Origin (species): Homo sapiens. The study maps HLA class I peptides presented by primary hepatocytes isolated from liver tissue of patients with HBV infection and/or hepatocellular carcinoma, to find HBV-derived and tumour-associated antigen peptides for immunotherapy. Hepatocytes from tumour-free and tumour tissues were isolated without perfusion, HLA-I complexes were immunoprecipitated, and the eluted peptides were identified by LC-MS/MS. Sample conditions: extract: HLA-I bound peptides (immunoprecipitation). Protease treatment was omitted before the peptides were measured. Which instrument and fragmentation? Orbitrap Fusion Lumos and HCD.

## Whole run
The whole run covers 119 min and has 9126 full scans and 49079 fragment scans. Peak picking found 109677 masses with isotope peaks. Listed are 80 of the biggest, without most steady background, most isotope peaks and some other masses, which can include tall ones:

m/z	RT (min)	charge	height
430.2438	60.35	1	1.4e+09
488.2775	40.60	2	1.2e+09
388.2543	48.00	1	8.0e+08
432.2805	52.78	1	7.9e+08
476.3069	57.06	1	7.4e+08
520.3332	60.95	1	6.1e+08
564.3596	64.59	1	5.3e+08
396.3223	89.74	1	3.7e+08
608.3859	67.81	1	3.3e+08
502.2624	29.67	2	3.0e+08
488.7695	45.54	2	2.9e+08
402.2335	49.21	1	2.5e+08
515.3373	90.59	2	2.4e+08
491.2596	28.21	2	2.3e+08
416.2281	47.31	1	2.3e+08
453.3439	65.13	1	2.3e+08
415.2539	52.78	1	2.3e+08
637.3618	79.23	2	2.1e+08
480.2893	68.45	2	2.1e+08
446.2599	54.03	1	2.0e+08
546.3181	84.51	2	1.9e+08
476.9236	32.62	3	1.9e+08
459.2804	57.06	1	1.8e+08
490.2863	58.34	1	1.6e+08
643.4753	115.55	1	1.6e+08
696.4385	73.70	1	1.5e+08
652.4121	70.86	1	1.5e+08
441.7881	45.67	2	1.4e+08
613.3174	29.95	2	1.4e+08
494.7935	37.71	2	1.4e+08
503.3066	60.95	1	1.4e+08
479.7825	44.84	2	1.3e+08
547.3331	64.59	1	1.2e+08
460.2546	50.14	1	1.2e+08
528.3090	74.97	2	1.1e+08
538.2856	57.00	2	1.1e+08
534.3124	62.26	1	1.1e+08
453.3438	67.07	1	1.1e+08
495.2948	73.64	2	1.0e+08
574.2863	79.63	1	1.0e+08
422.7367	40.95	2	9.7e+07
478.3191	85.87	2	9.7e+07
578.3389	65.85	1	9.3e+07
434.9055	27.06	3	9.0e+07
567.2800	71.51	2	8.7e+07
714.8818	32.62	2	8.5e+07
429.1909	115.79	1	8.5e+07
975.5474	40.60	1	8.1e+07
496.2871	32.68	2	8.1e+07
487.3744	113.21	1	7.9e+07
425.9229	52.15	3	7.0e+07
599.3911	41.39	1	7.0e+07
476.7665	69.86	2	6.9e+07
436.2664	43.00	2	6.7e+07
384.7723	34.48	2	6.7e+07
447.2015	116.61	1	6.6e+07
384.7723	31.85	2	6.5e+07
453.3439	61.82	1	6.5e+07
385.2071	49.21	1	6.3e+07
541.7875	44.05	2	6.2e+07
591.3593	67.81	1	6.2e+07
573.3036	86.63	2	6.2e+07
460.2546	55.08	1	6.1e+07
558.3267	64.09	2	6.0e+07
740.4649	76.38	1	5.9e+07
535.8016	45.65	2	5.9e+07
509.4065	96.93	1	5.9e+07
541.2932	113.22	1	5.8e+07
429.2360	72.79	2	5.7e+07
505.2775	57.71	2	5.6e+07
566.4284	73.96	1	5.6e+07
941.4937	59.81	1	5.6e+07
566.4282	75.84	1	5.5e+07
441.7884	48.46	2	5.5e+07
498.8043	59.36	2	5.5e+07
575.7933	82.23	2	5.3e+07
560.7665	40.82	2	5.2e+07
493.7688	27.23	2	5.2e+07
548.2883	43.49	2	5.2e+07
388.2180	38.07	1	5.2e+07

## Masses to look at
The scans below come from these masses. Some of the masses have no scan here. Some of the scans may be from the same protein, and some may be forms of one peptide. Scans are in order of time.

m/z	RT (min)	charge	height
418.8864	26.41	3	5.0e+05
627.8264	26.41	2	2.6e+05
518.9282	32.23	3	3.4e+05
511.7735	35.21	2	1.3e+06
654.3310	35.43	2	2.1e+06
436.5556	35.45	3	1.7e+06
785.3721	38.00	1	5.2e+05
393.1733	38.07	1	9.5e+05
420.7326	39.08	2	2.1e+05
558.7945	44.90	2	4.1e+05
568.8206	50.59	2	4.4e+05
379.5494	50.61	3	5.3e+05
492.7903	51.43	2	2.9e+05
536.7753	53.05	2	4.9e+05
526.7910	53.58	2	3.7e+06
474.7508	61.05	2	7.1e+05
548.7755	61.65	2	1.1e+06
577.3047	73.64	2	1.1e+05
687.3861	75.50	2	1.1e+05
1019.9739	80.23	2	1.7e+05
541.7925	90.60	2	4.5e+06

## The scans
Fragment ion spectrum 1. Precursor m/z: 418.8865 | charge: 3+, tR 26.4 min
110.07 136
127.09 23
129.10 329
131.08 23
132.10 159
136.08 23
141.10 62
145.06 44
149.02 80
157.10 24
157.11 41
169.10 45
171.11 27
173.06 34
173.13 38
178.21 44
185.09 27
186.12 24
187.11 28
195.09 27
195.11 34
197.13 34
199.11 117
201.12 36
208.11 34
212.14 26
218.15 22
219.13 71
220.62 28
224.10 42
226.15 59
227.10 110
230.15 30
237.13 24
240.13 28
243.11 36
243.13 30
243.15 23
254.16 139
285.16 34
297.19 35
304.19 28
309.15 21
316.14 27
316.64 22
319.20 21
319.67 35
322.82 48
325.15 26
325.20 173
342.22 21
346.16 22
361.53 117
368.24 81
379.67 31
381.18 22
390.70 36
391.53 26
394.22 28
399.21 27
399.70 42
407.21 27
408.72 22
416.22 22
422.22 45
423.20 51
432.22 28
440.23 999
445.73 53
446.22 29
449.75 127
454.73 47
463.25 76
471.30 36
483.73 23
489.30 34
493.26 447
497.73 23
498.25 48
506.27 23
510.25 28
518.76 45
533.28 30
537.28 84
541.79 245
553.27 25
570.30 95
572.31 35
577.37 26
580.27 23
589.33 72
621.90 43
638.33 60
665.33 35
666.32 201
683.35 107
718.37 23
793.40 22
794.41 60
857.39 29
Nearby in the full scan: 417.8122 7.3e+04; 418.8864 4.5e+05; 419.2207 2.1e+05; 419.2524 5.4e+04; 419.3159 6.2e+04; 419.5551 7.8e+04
Interpreted peaks: y1 = 132.10 | y2 = 219.13 | y5 = 589.33 | y6 = 718.37 | b2 = 254.16 | b3 = 325.20 | b4 = 440.23 | b4++ = 220.62 | b5 = 537.28 | b6 = 666.32 | b7 = 794.41 | b8++ = 454.73 | b9++ = 518.76 | y2-H2O = 201.12 | y5-NH3 = 572.31 | y7-H2O++ = 399.21 | y7-NH3++ = 399.70 | b2-NH3 = 237.13 | b4-H2O = 422.22 | b4-NH3 = 423.20 | b6-NH3++ = 325.15 | b8-H2O++ = 445.73 | b8-NH3++ = 446.22 | b9-NH3++ = 510.25 | b10-H2O++ = 553.27 | a6 = 638.33 | internal PADP = 381.18
Candidate sequences:
- RPADPEKNQSL (prob. 0.99)
Source protein: Nucleolar protein 11 (NOL11, Q9H8H0)

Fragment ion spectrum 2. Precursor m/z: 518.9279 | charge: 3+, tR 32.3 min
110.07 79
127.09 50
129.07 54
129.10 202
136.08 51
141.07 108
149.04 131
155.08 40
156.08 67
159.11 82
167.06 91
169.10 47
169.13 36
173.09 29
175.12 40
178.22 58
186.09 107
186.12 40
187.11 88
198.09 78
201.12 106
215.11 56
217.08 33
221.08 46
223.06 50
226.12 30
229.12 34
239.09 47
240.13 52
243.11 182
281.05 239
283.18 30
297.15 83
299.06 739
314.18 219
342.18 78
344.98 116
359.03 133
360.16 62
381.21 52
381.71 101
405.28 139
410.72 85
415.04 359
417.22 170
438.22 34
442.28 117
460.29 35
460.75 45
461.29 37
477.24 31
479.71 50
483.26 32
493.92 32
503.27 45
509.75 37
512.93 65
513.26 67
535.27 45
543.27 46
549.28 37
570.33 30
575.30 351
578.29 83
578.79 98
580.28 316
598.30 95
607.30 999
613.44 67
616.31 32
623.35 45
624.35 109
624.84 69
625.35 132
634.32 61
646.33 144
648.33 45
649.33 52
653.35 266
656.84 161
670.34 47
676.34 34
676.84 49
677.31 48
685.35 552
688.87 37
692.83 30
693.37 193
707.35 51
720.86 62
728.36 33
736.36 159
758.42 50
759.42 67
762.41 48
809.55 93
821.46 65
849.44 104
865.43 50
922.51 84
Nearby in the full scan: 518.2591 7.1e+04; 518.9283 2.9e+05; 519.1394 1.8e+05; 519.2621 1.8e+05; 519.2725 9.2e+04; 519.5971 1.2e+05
Interpreted peaks: y4 = 417.22 | y5 = 580.28 | y6 = 693.37 | y7 = 821.46 | y8 = 922.51 | y9++ = 535.27 | y10++ = 578.79 | y11++ = 607.30 | y12++ = 656.84 | y13++ = 685.35 | y14++ = 720.86 | b3 = 186.09 | b4 = 243.11 | b5 = 342.18 | b13++ = 598.30 | y1-H2O = 129.07 | y6-NH3 = 676.34 | y11-CH4SO++ = 575.30 | y12-CH4SO++ = 624.84 | y12-NH3++ = 648.33 | y13-CH4SO++ = 653.35 | y13-NH3++ = 676.84 | y14-CH4SO++ = 688.87 | a4 = 215.11 | a5 = 314.18 | precursor-H2O+++ = 512.93 | precursor-NH3+++ = 513.26 | imm Y = 136.08
Candidate sequences:
- GGAGVGSM(ox)TKIYGGRQ (prob. 0.99)
Source protein: Small ribosomal subunit protein eS19 (RPS19, P39019)

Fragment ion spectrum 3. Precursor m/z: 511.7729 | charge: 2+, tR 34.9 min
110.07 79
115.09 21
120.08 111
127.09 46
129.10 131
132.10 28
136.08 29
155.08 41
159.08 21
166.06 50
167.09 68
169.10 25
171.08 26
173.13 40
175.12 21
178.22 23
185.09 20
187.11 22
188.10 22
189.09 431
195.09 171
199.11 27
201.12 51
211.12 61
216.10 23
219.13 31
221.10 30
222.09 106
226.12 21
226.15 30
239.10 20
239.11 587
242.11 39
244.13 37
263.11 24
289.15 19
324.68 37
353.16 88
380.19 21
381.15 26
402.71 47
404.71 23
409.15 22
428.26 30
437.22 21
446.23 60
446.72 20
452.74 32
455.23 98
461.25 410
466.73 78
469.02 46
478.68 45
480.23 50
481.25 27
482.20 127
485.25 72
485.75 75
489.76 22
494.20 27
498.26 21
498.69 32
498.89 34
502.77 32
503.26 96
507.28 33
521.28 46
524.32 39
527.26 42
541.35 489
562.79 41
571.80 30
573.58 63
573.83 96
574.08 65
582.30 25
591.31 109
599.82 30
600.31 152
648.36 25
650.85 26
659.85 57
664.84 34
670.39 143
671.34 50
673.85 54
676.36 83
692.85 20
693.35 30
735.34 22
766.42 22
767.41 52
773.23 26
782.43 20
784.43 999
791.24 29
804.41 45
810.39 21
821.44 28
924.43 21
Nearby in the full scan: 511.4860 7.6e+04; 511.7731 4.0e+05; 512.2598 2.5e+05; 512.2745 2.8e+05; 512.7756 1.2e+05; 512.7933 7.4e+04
Interpreted peaks: y1 = 132.10 | y5 = 541.35 | y6 = 670.39 | y7 = 784.43 | y8++ = 461.25 | b2 = 239.11 | b3 = 353.16 | b4 = 482.20 | b7 = 735.34 | b8++ = 446.23 | y5-NH3 = 524.32 | y7-H2O = 766.42 | y7-NH3 = 767.41 | y8-NH3++ = 452.74 | b2-H2O = 221.10 | b8-H2O++ = 437.22 | a2 = 211.12 | precursor-H2O++ = 502.77 | precursor-NH3++ = 503.26 | internal PG-CO = 127.09 | internal PG = 155.08 | internal HNE = 381.15 | imm H = 110.07
Candidate sequences:
- THNEPGVRL (prob. 0.99)
Source protein: Septin-11 (SEPTIN11, Q9NVA2)

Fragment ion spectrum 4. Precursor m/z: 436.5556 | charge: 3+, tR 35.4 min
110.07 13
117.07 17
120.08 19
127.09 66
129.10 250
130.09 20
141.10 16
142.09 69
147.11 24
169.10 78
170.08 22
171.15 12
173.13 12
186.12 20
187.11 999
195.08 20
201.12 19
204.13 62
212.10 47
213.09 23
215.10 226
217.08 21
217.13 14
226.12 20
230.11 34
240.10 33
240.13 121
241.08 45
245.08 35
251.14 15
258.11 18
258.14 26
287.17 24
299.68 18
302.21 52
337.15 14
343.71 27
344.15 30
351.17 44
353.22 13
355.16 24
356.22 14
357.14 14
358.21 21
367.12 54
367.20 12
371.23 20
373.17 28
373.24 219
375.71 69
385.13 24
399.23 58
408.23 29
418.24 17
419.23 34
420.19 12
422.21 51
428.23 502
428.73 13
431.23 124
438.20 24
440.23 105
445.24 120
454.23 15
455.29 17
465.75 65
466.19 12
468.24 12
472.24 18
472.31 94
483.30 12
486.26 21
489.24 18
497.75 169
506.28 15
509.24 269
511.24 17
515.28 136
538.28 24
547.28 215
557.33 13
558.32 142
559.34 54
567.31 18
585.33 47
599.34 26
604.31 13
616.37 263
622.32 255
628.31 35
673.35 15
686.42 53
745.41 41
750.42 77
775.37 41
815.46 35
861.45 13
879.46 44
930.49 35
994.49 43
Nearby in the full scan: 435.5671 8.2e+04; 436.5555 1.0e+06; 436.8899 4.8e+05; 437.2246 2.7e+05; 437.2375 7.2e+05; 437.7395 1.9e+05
Interpreted peaks: y1 = 147.11 | y2 = 204.13 | y3 = 351.17 | y4 = 422.21 | y5 = 509.24 | y6 = 622.32 | y7 = 750.42 | y7++ = 375.71 | y8 = 879.46 | y8++ = 440.23 | y9 = 994.49 | y9++ = 497.75 | y10++ = 547.28 | b2 = 215.10 | y1-H2O = 129.10 | y1-NH3 = 130.09 | y2-H2O = 186.12 | y3-CH4SO = 287.17 | y4-CH4SO = 358.21 | y5-CH4SO = 445.24 | y6-CH4SO = 558.32 | y6-H2O = 604.31 | y7-CH4SO = 686.42 | y7-CH4SO++ = 343.71 | y7-NH3++ = 367.20 | y8-CH4SO = 815.46 | y8-H2O = 861.45 | y8-CH4SO++ = 408.23 | y8-H2O++ = 431.23 | y9-CH4SO = 930.49 | y9-CH4SO++ = 465.75 | y9-NH3++ = 489.24 | y10-CH4SO++ = 515.28 | y10-H2O++ = 538.28 | a2 = 187.11 | internal IS-CO = 173.13 | internal IS = 201.12 | internal DE-CO = 217.08 | internal EK-H2O = 240.13 | internal DE = 245.08 | internal EK = 258.14 | internal VDE = 344.15 | internal EKI-H2O = 353.22 | internal DEK-H2O = 355.16 | internal EKI = 371.23 | internal DEK = 373.17 | internal VDEK = 472.24 | internal DEKI = 486.26
Candidate sequences:
- DVVDEKISAM(ox)GK (prob. 0.99)
Source protein: Trafficking protein particle complex subunit 2-like protein (TRAPPC2L, Q9UL33)

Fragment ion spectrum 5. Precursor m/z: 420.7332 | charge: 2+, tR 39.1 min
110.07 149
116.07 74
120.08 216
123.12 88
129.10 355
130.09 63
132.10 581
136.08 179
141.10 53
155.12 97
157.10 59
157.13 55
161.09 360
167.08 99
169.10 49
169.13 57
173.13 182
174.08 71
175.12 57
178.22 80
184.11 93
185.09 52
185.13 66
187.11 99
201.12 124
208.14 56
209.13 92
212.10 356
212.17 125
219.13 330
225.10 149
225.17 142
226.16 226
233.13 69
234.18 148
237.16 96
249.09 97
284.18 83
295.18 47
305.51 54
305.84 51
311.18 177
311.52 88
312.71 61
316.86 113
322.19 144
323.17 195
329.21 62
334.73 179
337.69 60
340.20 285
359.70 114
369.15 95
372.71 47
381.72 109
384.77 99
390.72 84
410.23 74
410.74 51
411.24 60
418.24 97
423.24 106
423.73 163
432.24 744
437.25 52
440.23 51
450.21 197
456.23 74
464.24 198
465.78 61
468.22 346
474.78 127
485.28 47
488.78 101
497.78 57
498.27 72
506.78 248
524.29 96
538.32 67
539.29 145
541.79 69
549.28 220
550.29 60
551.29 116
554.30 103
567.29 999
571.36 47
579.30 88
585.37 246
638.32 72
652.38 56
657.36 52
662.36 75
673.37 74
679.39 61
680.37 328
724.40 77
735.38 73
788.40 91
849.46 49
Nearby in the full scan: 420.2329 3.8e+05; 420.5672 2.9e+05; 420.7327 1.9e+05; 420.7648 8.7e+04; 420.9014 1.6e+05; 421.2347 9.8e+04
Interpreted peaks: y2 = 161.09 | b2 = 225.10 | b4 = 369.15 | b5 = 468.22 | b6 = 567.29 | b7 = 680.37 | b5-H2O = 450.21 | b6-H2O = 549.28 | b7-H2O = 662.36 | a5 = 440.23 | a6 = 539.29 | a7 = 652.38 | imm H = 110.07
Candidate sequences:
- SHGSVVIAA (prob. 0.90)
Source protein: Iron-responsive element-binding protein 2 (IREB2, P48200)

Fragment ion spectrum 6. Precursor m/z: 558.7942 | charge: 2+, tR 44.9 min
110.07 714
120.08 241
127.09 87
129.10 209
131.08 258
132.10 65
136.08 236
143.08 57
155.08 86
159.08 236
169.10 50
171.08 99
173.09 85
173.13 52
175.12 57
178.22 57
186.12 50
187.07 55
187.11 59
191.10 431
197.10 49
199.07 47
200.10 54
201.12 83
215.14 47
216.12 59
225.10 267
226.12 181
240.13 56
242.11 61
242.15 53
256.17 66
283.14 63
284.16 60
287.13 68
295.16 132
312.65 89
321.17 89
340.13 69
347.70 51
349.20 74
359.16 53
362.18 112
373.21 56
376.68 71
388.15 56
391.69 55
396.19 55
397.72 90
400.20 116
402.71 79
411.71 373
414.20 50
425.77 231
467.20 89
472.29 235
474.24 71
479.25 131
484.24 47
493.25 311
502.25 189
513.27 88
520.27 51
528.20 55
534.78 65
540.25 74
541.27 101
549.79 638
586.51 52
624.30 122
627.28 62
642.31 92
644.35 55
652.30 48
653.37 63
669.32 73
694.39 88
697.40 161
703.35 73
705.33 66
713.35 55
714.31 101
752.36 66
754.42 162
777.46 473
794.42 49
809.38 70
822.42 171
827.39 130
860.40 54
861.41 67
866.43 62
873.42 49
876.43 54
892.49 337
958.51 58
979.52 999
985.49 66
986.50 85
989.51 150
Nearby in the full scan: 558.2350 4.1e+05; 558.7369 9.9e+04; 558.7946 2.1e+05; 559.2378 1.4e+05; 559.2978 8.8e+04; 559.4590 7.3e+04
Interpreted peaks: y1 = 132.10 | y2 = 295.16 | y6 = 777.46 | y7 = 892.49 | y8 = 979.52 | b2 = 225.10 | b3 = 340.13 | b5++ = 312.65 | b6++ = 362.18 | b7 = 822.42 | b7++ = 411.71 | b8 = 985.49 | b8++ = 493.25 | b7-H2O++ = 402.71 | b8-H2O++ = 484.24 | a2 = 197.10 | a7 = 794.42 | precursor-H2O++ = 549.79 | imm H = 110.07 | imm Y = 136.08
Candidate sequences:
- HSDQRVVYL (prob. 0.99)
Source protein: Proprotein convertase subtilisin/kexin type 6 (PCSK6, P29122)

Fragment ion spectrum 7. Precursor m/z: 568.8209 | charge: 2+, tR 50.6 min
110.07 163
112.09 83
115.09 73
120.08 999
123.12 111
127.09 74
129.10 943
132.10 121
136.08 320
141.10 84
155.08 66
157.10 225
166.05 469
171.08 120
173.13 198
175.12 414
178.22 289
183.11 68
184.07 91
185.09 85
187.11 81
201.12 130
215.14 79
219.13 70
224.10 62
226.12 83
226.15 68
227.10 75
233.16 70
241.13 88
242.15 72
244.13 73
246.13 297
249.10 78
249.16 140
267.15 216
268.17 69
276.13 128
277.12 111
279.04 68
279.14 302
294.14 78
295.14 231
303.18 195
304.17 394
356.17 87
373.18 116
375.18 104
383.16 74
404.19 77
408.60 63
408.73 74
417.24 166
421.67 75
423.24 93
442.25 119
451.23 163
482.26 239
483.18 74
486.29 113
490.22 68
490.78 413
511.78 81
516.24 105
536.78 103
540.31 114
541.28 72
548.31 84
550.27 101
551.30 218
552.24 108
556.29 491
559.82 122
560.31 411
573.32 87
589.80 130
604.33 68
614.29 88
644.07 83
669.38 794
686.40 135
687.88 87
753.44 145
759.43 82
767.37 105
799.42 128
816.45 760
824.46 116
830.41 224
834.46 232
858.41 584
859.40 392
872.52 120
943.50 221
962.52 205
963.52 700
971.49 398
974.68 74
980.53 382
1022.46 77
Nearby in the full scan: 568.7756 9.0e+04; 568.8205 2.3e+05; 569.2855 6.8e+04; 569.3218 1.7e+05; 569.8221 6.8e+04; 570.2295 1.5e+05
Interpreted peaks: y1 = 175.12 | y2 = 303.18 | y4 = 573.32 | y5 = 686.40 | y6++ = 417.24 | y7++ = 490.78 | y8++ = 540.31 | b2 = 157.10 | b3 = 304.17 | b4 = 451.23 | b7 = 834.46 | b8 = 962.52 | y3-NH3 = 442.25 | y4-NH3 = 556.29 | y5-NH3 = 669.38 | y7-NH3 = 963.52 | y7-NH3++ = 482.26 | b7-H2O = 816.45 | b7-H2O++ = 408.73 | a2 = 129.10 | a4 = 423.24 | precursor-H2O++ = 559.82 | precursor-NH3++ = 560.31 | internal FF-CO = 267.15 | internal FF = 295.14 | imm R-NH3 = 112.09 | imm F = 120.08
Candidate sequences:
- GVFFINRQR (prob. 0.99)
Source protein: 1-acyl-sn-glycerol-3-phosphate acyltransferase beta (AGPAT2, O15120)

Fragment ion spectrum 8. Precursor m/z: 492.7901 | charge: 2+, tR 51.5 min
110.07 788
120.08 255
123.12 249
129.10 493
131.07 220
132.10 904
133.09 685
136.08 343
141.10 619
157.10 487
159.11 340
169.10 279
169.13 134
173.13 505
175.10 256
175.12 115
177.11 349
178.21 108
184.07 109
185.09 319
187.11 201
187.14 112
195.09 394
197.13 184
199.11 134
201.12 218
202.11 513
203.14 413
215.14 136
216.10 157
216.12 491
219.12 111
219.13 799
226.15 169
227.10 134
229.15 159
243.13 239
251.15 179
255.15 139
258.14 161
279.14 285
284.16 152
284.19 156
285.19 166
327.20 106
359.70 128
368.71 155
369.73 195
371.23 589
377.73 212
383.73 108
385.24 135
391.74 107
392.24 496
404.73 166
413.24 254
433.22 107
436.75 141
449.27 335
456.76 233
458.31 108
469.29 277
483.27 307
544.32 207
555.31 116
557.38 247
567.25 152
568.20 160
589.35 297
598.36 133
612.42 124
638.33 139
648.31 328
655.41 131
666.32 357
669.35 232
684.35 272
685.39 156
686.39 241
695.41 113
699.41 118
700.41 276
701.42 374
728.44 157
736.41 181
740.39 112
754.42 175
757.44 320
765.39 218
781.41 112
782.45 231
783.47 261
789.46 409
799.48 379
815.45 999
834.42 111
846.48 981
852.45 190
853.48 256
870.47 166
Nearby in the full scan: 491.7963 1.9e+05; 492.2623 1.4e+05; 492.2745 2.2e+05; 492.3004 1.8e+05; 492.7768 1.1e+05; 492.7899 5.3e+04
Interpreted peaks: y1 = 132.10 | y2 = 203.14 | y6 = 701.42 | y8++ = 449.27 | b2 = 185.09 | b3 = 284.16 | b7 = 782.45 | b8 = 853.48 | y7-H2O++ = 391.74 | a2 = 157.10
Candidate sequences:
- SPVEKQLAL (prob. 0.80)
- another sequence or form (prob. 0.20)
Source protein: Urocanate hydratase (UROC1, Q96N76), if the peptide is right

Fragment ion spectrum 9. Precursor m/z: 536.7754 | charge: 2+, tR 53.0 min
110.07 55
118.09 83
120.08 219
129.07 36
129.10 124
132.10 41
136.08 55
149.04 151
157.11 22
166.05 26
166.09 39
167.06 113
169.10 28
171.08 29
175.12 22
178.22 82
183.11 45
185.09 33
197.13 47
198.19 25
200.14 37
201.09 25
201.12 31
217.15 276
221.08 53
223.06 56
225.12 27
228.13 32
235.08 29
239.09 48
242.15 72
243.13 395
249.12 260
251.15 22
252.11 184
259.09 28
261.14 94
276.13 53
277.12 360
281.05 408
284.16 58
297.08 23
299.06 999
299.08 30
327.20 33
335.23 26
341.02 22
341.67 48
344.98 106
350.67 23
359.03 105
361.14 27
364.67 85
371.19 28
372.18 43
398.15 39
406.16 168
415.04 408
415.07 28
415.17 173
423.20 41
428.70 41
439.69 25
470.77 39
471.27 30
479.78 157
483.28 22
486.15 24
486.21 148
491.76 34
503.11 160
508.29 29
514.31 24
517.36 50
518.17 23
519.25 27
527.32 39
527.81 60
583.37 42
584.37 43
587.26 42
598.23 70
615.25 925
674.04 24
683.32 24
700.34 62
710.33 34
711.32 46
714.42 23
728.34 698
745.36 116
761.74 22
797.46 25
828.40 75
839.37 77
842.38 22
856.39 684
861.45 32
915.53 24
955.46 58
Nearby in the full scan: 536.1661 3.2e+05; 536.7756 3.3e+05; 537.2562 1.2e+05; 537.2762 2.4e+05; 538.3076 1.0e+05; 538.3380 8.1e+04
Interpreted peaks: y1 = 118.09 | y2 = 217.15 | b2 = 252.11 | b3 = 415.17 | b4 = 486.21 | b5 = 615.25 | b6 = 728.34 | b6++ = 364.67 | b7 = 856.39 | b7++ = 428.70 | b8 = 955.46 | y3-H2O = 327.20 | b2-NH3 = 235.08 | b3-NH3 = 398.15 | b5-NH3 = 598.23 | b6-H2O = 710.33 | b7-NH3 = 839.37 | a5 = 587.26 | a6 = 700.34 | a7 = 828.40 | internal EIQ = 371.19 | imm H = 110.07 | imm Y = 136.08
Candidate sequences:
- NHYAEIQVV (prob. 0.99)
Source protein: RNA-splicing ligase RtcB homolog (RTCB, Q9Y3I0)

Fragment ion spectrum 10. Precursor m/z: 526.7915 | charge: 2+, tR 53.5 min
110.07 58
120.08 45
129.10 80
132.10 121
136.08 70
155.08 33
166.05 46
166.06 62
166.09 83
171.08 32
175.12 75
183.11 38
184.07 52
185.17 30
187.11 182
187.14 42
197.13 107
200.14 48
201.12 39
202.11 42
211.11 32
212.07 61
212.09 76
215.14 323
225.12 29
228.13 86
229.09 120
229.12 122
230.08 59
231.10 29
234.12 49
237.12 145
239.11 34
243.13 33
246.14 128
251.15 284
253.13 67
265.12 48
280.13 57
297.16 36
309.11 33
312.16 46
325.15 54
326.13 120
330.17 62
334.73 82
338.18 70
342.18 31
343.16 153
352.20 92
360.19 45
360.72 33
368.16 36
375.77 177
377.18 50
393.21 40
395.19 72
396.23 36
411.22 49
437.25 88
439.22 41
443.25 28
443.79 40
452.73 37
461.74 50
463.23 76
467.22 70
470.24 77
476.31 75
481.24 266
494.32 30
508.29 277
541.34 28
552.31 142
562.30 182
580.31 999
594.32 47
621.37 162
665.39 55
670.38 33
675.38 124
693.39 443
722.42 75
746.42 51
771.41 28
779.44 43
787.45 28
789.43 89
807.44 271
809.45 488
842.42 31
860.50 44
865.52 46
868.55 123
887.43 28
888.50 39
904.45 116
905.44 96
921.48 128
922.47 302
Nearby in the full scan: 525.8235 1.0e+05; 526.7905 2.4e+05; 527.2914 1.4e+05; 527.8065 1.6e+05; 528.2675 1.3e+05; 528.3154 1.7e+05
Interpreted peaks: y1 = 132.10 | y2 = 246.14 | y3 = 360.19 | b2 = 251.15 | b3 = 352.20 | b4 = 481.24 | b5 = 580.31 | b6 = 693.39 | b7 = 807.44 | b8 = 921.48 | y2-H2O = 228.13 | y2-NH3 = 229.12 | y3-H2O = 342.18 | y3-NH3 = 343.16 | y8-NH3 = 922.47 | y8-NH3++ = 461.74 | b4-H2O = 463.23 | b5-H2O = 562.30 | b6-H2O = 675.38 | b7-H2O = 789.43 | b8-NH3 = 904.45 | b8-NH3++ = 452.73 | a5 = 552.31 | a7 = 779.44 | internal NN = 229.09 | internal TE = 231.10 | internal HT = 239.11 | internal TEV-H2O = 312.16 | internal TEV = 330.17 | internal HTE = 368.16 | internal TEVI = 443.25 | internal HTEV = 467.22 | imm H = 110.07
Candidate sequences:
- IHTEVINNL (prob. 0.99)
Source protein: Alkylglycerol monooxygenase (AGMO, Q6ZNB7)

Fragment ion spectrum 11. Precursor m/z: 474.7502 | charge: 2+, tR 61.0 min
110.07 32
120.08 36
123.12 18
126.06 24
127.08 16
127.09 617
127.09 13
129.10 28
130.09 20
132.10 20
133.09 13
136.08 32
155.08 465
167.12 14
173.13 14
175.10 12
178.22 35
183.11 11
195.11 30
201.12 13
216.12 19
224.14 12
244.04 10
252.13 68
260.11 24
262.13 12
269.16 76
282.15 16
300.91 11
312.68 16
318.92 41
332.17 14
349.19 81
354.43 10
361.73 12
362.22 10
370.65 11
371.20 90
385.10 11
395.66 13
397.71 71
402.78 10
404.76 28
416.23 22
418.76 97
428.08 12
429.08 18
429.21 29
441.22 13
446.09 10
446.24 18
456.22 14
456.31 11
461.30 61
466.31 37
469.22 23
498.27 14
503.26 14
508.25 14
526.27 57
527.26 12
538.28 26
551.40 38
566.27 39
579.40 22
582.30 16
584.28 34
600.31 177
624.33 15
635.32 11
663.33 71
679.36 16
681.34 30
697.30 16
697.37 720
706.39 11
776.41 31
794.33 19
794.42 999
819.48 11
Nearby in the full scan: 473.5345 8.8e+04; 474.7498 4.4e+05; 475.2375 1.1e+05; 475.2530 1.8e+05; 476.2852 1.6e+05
Interpreted peaks: y1 = 132.10 | y2 = 269.16 | y3 = 416.23 | y4 = 503.26 | y5 = 600.31 | y6 = 697.37 | y7 = 794.42 | y7++ = 397.71 | b2 = 155.08 | b3 = 252.13 | b4 = 349.19 | b5 = 446.24 | y5-H2O = 582.30 | y6-H2O = 679.36 | y7-H2O = 776.41 | a2 = 127.09 | a3 = 224.14 | internal PP-CO = 167.12 | internal PP = 195.11 | internal PPS = 282.15 | internal PPSF = 429.21 | internal PSFH = 469.22 | internal PPPSF = 526.27 | internal PPSFH = 566.27 | internal PPPSFH = 663.33 | imm H = 110.07 | imm F = 120.08
Candidate sequences:
- GPPPPSFHL (prob. 0.99)
Source protein: Matrin-3 (MATR3, P43243)

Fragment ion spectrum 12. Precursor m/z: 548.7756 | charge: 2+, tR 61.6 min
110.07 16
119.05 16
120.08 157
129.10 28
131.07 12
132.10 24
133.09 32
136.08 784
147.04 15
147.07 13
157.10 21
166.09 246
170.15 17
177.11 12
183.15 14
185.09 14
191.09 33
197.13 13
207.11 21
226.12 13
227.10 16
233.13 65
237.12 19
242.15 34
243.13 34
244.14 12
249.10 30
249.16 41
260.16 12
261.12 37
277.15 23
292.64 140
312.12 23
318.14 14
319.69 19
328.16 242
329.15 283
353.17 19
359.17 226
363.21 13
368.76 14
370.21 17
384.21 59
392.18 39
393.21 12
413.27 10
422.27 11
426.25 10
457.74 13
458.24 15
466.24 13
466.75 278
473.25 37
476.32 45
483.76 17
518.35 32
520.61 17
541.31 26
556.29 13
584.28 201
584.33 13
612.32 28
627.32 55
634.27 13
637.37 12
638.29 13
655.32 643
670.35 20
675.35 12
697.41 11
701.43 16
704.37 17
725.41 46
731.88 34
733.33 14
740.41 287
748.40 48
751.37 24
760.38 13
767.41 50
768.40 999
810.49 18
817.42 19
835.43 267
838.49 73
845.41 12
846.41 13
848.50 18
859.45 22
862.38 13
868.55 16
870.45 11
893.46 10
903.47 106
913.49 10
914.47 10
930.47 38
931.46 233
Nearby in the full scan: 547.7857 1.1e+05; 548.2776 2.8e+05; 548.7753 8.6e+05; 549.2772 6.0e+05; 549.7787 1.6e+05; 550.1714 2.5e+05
Interpreted peaks: y1 = 166.09 | y2 = 329.15 | b2 = 244.14 | b3 = 359.17 | b5 = 584.28 | b5++ = 292.64 | b6 = 655.32 | b6++ = 328.16 | b7 = 768.40 | b8 = 931.46 | b6-NH3 = 638.29 | b7-NH3 = 751.37 | a5 = 556.29 | a6 = 627.32 | a7 = 740.41 | a8 = 903.47 | internal PQ = 226.12 | internal LY-CO = 249.16 | internal LY = 277.15 | imm F = 120.08 | imm Y = 136.08
Candidate sequences:
- RSDPQALYF (prob. 0.99)
Source protein: Proprotein convertase subtilisin/kexin type 6 (PCSK6, P29122)
Probably co-isolated: YPSSRLPEF [z=2] - b2 = 261.12 | y3 = 392.18 | b6 = 704.37 | y6 = 748.40 | y7 = 835.43 | b8 = 930.47

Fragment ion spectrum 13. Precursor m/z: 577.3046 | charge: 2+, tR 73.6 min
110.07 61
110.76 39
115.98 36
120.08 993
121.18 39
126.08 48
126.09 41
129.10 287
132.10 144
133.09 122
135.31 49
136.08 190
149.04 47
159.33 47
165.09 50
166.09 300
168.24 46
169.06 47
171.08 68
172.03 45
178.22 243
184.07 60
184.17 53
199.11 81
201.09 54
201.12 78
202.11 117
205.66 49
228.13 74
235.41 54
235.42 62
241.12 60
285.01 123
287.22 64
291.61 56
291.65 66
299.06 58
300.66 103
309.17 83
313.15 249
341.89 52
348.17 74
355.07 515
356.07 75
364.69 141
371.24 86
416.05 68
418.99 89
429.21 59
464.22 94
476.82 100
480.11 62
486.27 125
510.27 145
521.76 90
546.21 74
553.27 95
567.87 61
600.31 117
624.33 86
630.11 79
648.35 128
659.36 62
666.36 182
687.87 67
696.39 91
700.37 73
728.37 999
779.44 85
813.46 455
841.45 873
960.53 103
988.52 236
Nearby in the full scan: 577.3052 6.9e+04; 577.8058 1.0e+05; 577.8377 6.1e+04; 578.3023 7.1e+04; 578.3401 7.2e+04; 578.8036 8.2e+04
Interpreted peaks: y1 = 166.09 | y2 = 313.15 | b3 = 371.24 | b4 = 486.27 | b5 = 600.31 | b5++ = 300.66 | b6 = 728.37 | b6++ = 364.69 | b7 = 841.45 | b8 = 988.52 | b5-H2O++ = 291.65 | a6 = 700.37 | a7 = 813.46 | a8 = 960.53 | imm F = 120.08
Candidate sequences:
- RTLDNQLFF (prob. 0.99)
Source protein: Integrin beta-7 (ITGB7, P26010)

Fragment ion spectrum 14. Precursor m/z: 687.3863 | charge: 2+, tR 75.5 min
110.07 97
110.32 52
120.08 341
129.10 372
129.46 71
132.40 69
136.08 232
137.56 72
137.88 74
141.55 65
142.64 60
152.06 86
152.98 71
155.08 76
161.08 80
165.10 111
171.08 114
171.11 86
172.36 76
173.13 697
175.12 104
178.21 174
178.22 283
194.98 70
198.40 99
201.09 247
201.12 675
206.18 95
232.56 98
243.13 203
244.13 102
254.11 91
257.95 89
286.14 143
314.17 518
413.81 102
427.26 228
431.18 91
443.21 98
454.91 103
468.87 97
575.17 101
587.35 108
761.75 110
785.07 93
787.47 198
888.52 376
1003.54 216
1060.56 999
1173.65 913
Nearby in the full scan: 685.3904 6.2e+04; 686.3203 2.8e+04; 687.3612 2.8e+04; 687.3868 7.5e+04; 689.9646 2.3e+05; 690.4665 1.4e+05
Interpreted peaks: y1 = 175.12 | y5 = 587.35 | y7 = 787.47 | y8 = 888.52 | y9 = 1003.54 | y10 = 1060.56 | y11 = 1173.65 | b2 = 201.12 | a2 = 173.13 | internal IG = 171.11 | internal LE = 243.13 | internal IGD = 286.14
Candidate sequences:
- TVIGDTVTGLLER (prob. 0.99)
Source protein: Nucleolar protein 11 (NOL11, Q9H8H0)

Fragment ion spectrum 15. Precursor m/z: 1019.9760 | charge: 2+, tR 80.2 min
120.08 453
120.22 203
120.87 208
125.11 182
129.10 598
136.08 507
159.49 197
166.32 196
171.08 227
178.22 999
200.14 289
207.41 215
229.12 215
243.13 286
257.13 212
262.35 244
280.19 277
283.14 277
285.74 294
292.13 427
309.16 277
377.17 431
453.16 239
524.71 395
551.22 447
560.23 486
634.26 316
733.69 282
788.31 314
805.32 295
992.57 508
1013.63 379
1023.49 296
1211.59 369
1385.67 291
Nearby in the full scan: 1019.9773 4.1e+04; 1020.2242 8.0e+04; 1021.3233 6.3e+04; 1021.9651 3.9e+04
Interpreted peaks: none made
Candidate sequences: unidentified

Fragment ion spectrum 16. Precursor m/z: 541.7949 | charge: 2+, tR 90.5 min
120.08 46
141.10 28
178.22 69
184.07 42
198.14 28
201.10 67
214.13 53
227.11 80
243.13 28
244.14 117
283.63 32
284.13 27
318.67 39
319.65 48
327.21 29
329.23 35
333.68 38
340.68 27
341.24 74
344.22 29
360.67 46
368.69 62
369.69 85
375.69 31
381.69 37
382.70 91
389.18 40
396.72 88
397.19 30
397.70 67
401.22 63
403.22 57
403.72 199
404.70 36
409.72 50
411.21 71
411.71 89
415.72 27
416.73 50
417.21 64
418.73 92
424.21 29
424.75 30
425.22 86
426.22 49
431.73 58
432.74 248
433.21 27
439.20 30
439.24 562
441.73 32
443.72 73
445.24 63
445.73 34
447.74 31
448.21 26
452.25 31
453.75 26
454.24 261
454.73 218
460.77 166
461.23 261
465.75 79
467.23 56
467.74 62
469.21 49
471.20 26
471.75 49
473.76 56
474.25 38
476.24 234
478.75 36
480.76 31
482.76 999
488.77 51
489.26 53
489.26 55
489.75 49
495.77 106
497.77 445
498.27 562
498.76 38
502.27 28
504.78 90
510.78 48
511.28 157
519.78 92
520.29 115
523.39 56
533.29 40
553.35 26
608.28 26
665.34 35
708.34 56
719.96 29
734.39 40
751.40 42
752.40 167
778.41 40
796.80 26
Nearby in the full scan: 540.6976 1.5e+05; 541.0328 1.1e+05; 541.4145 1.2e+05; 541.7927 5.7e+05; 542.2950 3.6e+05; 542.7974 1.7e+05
Interpreted peaks: none made
Candidate sequences: no reliable match

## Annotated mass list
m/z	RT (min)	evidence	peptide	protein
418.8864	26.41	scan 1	RPADPEKNQSL	NOL11
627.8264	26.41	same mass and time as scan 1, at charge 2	RPADPEKNQSL	NOL11
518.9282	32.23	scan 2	GGAGVGSM(ox)TKIYGGRQ	RPS19
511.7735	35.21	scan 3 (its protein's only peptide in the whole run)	THNEPGVRL	SEPTIN11 (rests on one peptide)
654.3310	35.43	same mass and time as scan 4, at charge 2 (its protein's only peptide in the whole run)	DVVDEKISAM(ox)GK	TRAPPC2L (rests on one peptide)
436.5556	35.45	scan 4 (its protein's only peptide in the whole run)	DVVDEKISAM(ox)GK	TRAPPC2L (rests on one peptide)
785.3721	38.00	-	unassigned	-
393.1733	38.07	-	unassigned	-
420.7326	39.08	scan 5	SHGSVVIAA	IREB2
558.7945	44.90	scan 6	HSDQRVVYL	PCSK6
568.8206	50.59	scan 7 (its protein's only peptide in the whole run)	GVFFINRQR	AGPAT2 (rests on one peptide)
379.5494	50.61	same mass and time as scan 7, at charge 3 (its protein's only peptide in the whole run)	GVFFINRQR	AGPAT2 (rests on one peptide)
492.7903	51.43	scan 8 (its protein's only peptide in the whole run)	SPVEKQLAL (uncertain)	UROC1, if the peptide is right (rests on one peptide)
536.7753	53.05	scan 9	NHYAEIQVV	RTCB
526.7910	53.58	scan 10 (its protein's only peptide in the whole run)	IHTEVINNL	AGMO (rests on one peptide)
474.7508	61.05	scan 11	GPPPPSFHL	MATR3
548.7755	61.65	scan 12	RSDPQALYF	PCSK6
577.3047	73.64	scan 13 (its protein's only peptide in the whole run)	RTLDNQLFF	ITGB7 (rests on one peptide)
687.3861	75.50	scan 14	TVIGDTVTGLLER	NOL11
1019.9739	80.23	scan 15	unassigned	-
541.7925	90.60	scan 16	unassigned	-

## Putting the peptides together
- Scans 1 and 14: 2 peptides of Nucleolar protein 11 (NOL11, Q9H8H0). These scans cover residues 235-245 and 431-443 of its 719 residues.
- Scans 6 and 12: 2 peptides of Proprotein convertase subtilisin/kexin type 6 (PCSK6, P29122). These scans cover residues 152-160 and 531-539 of its 969 residues.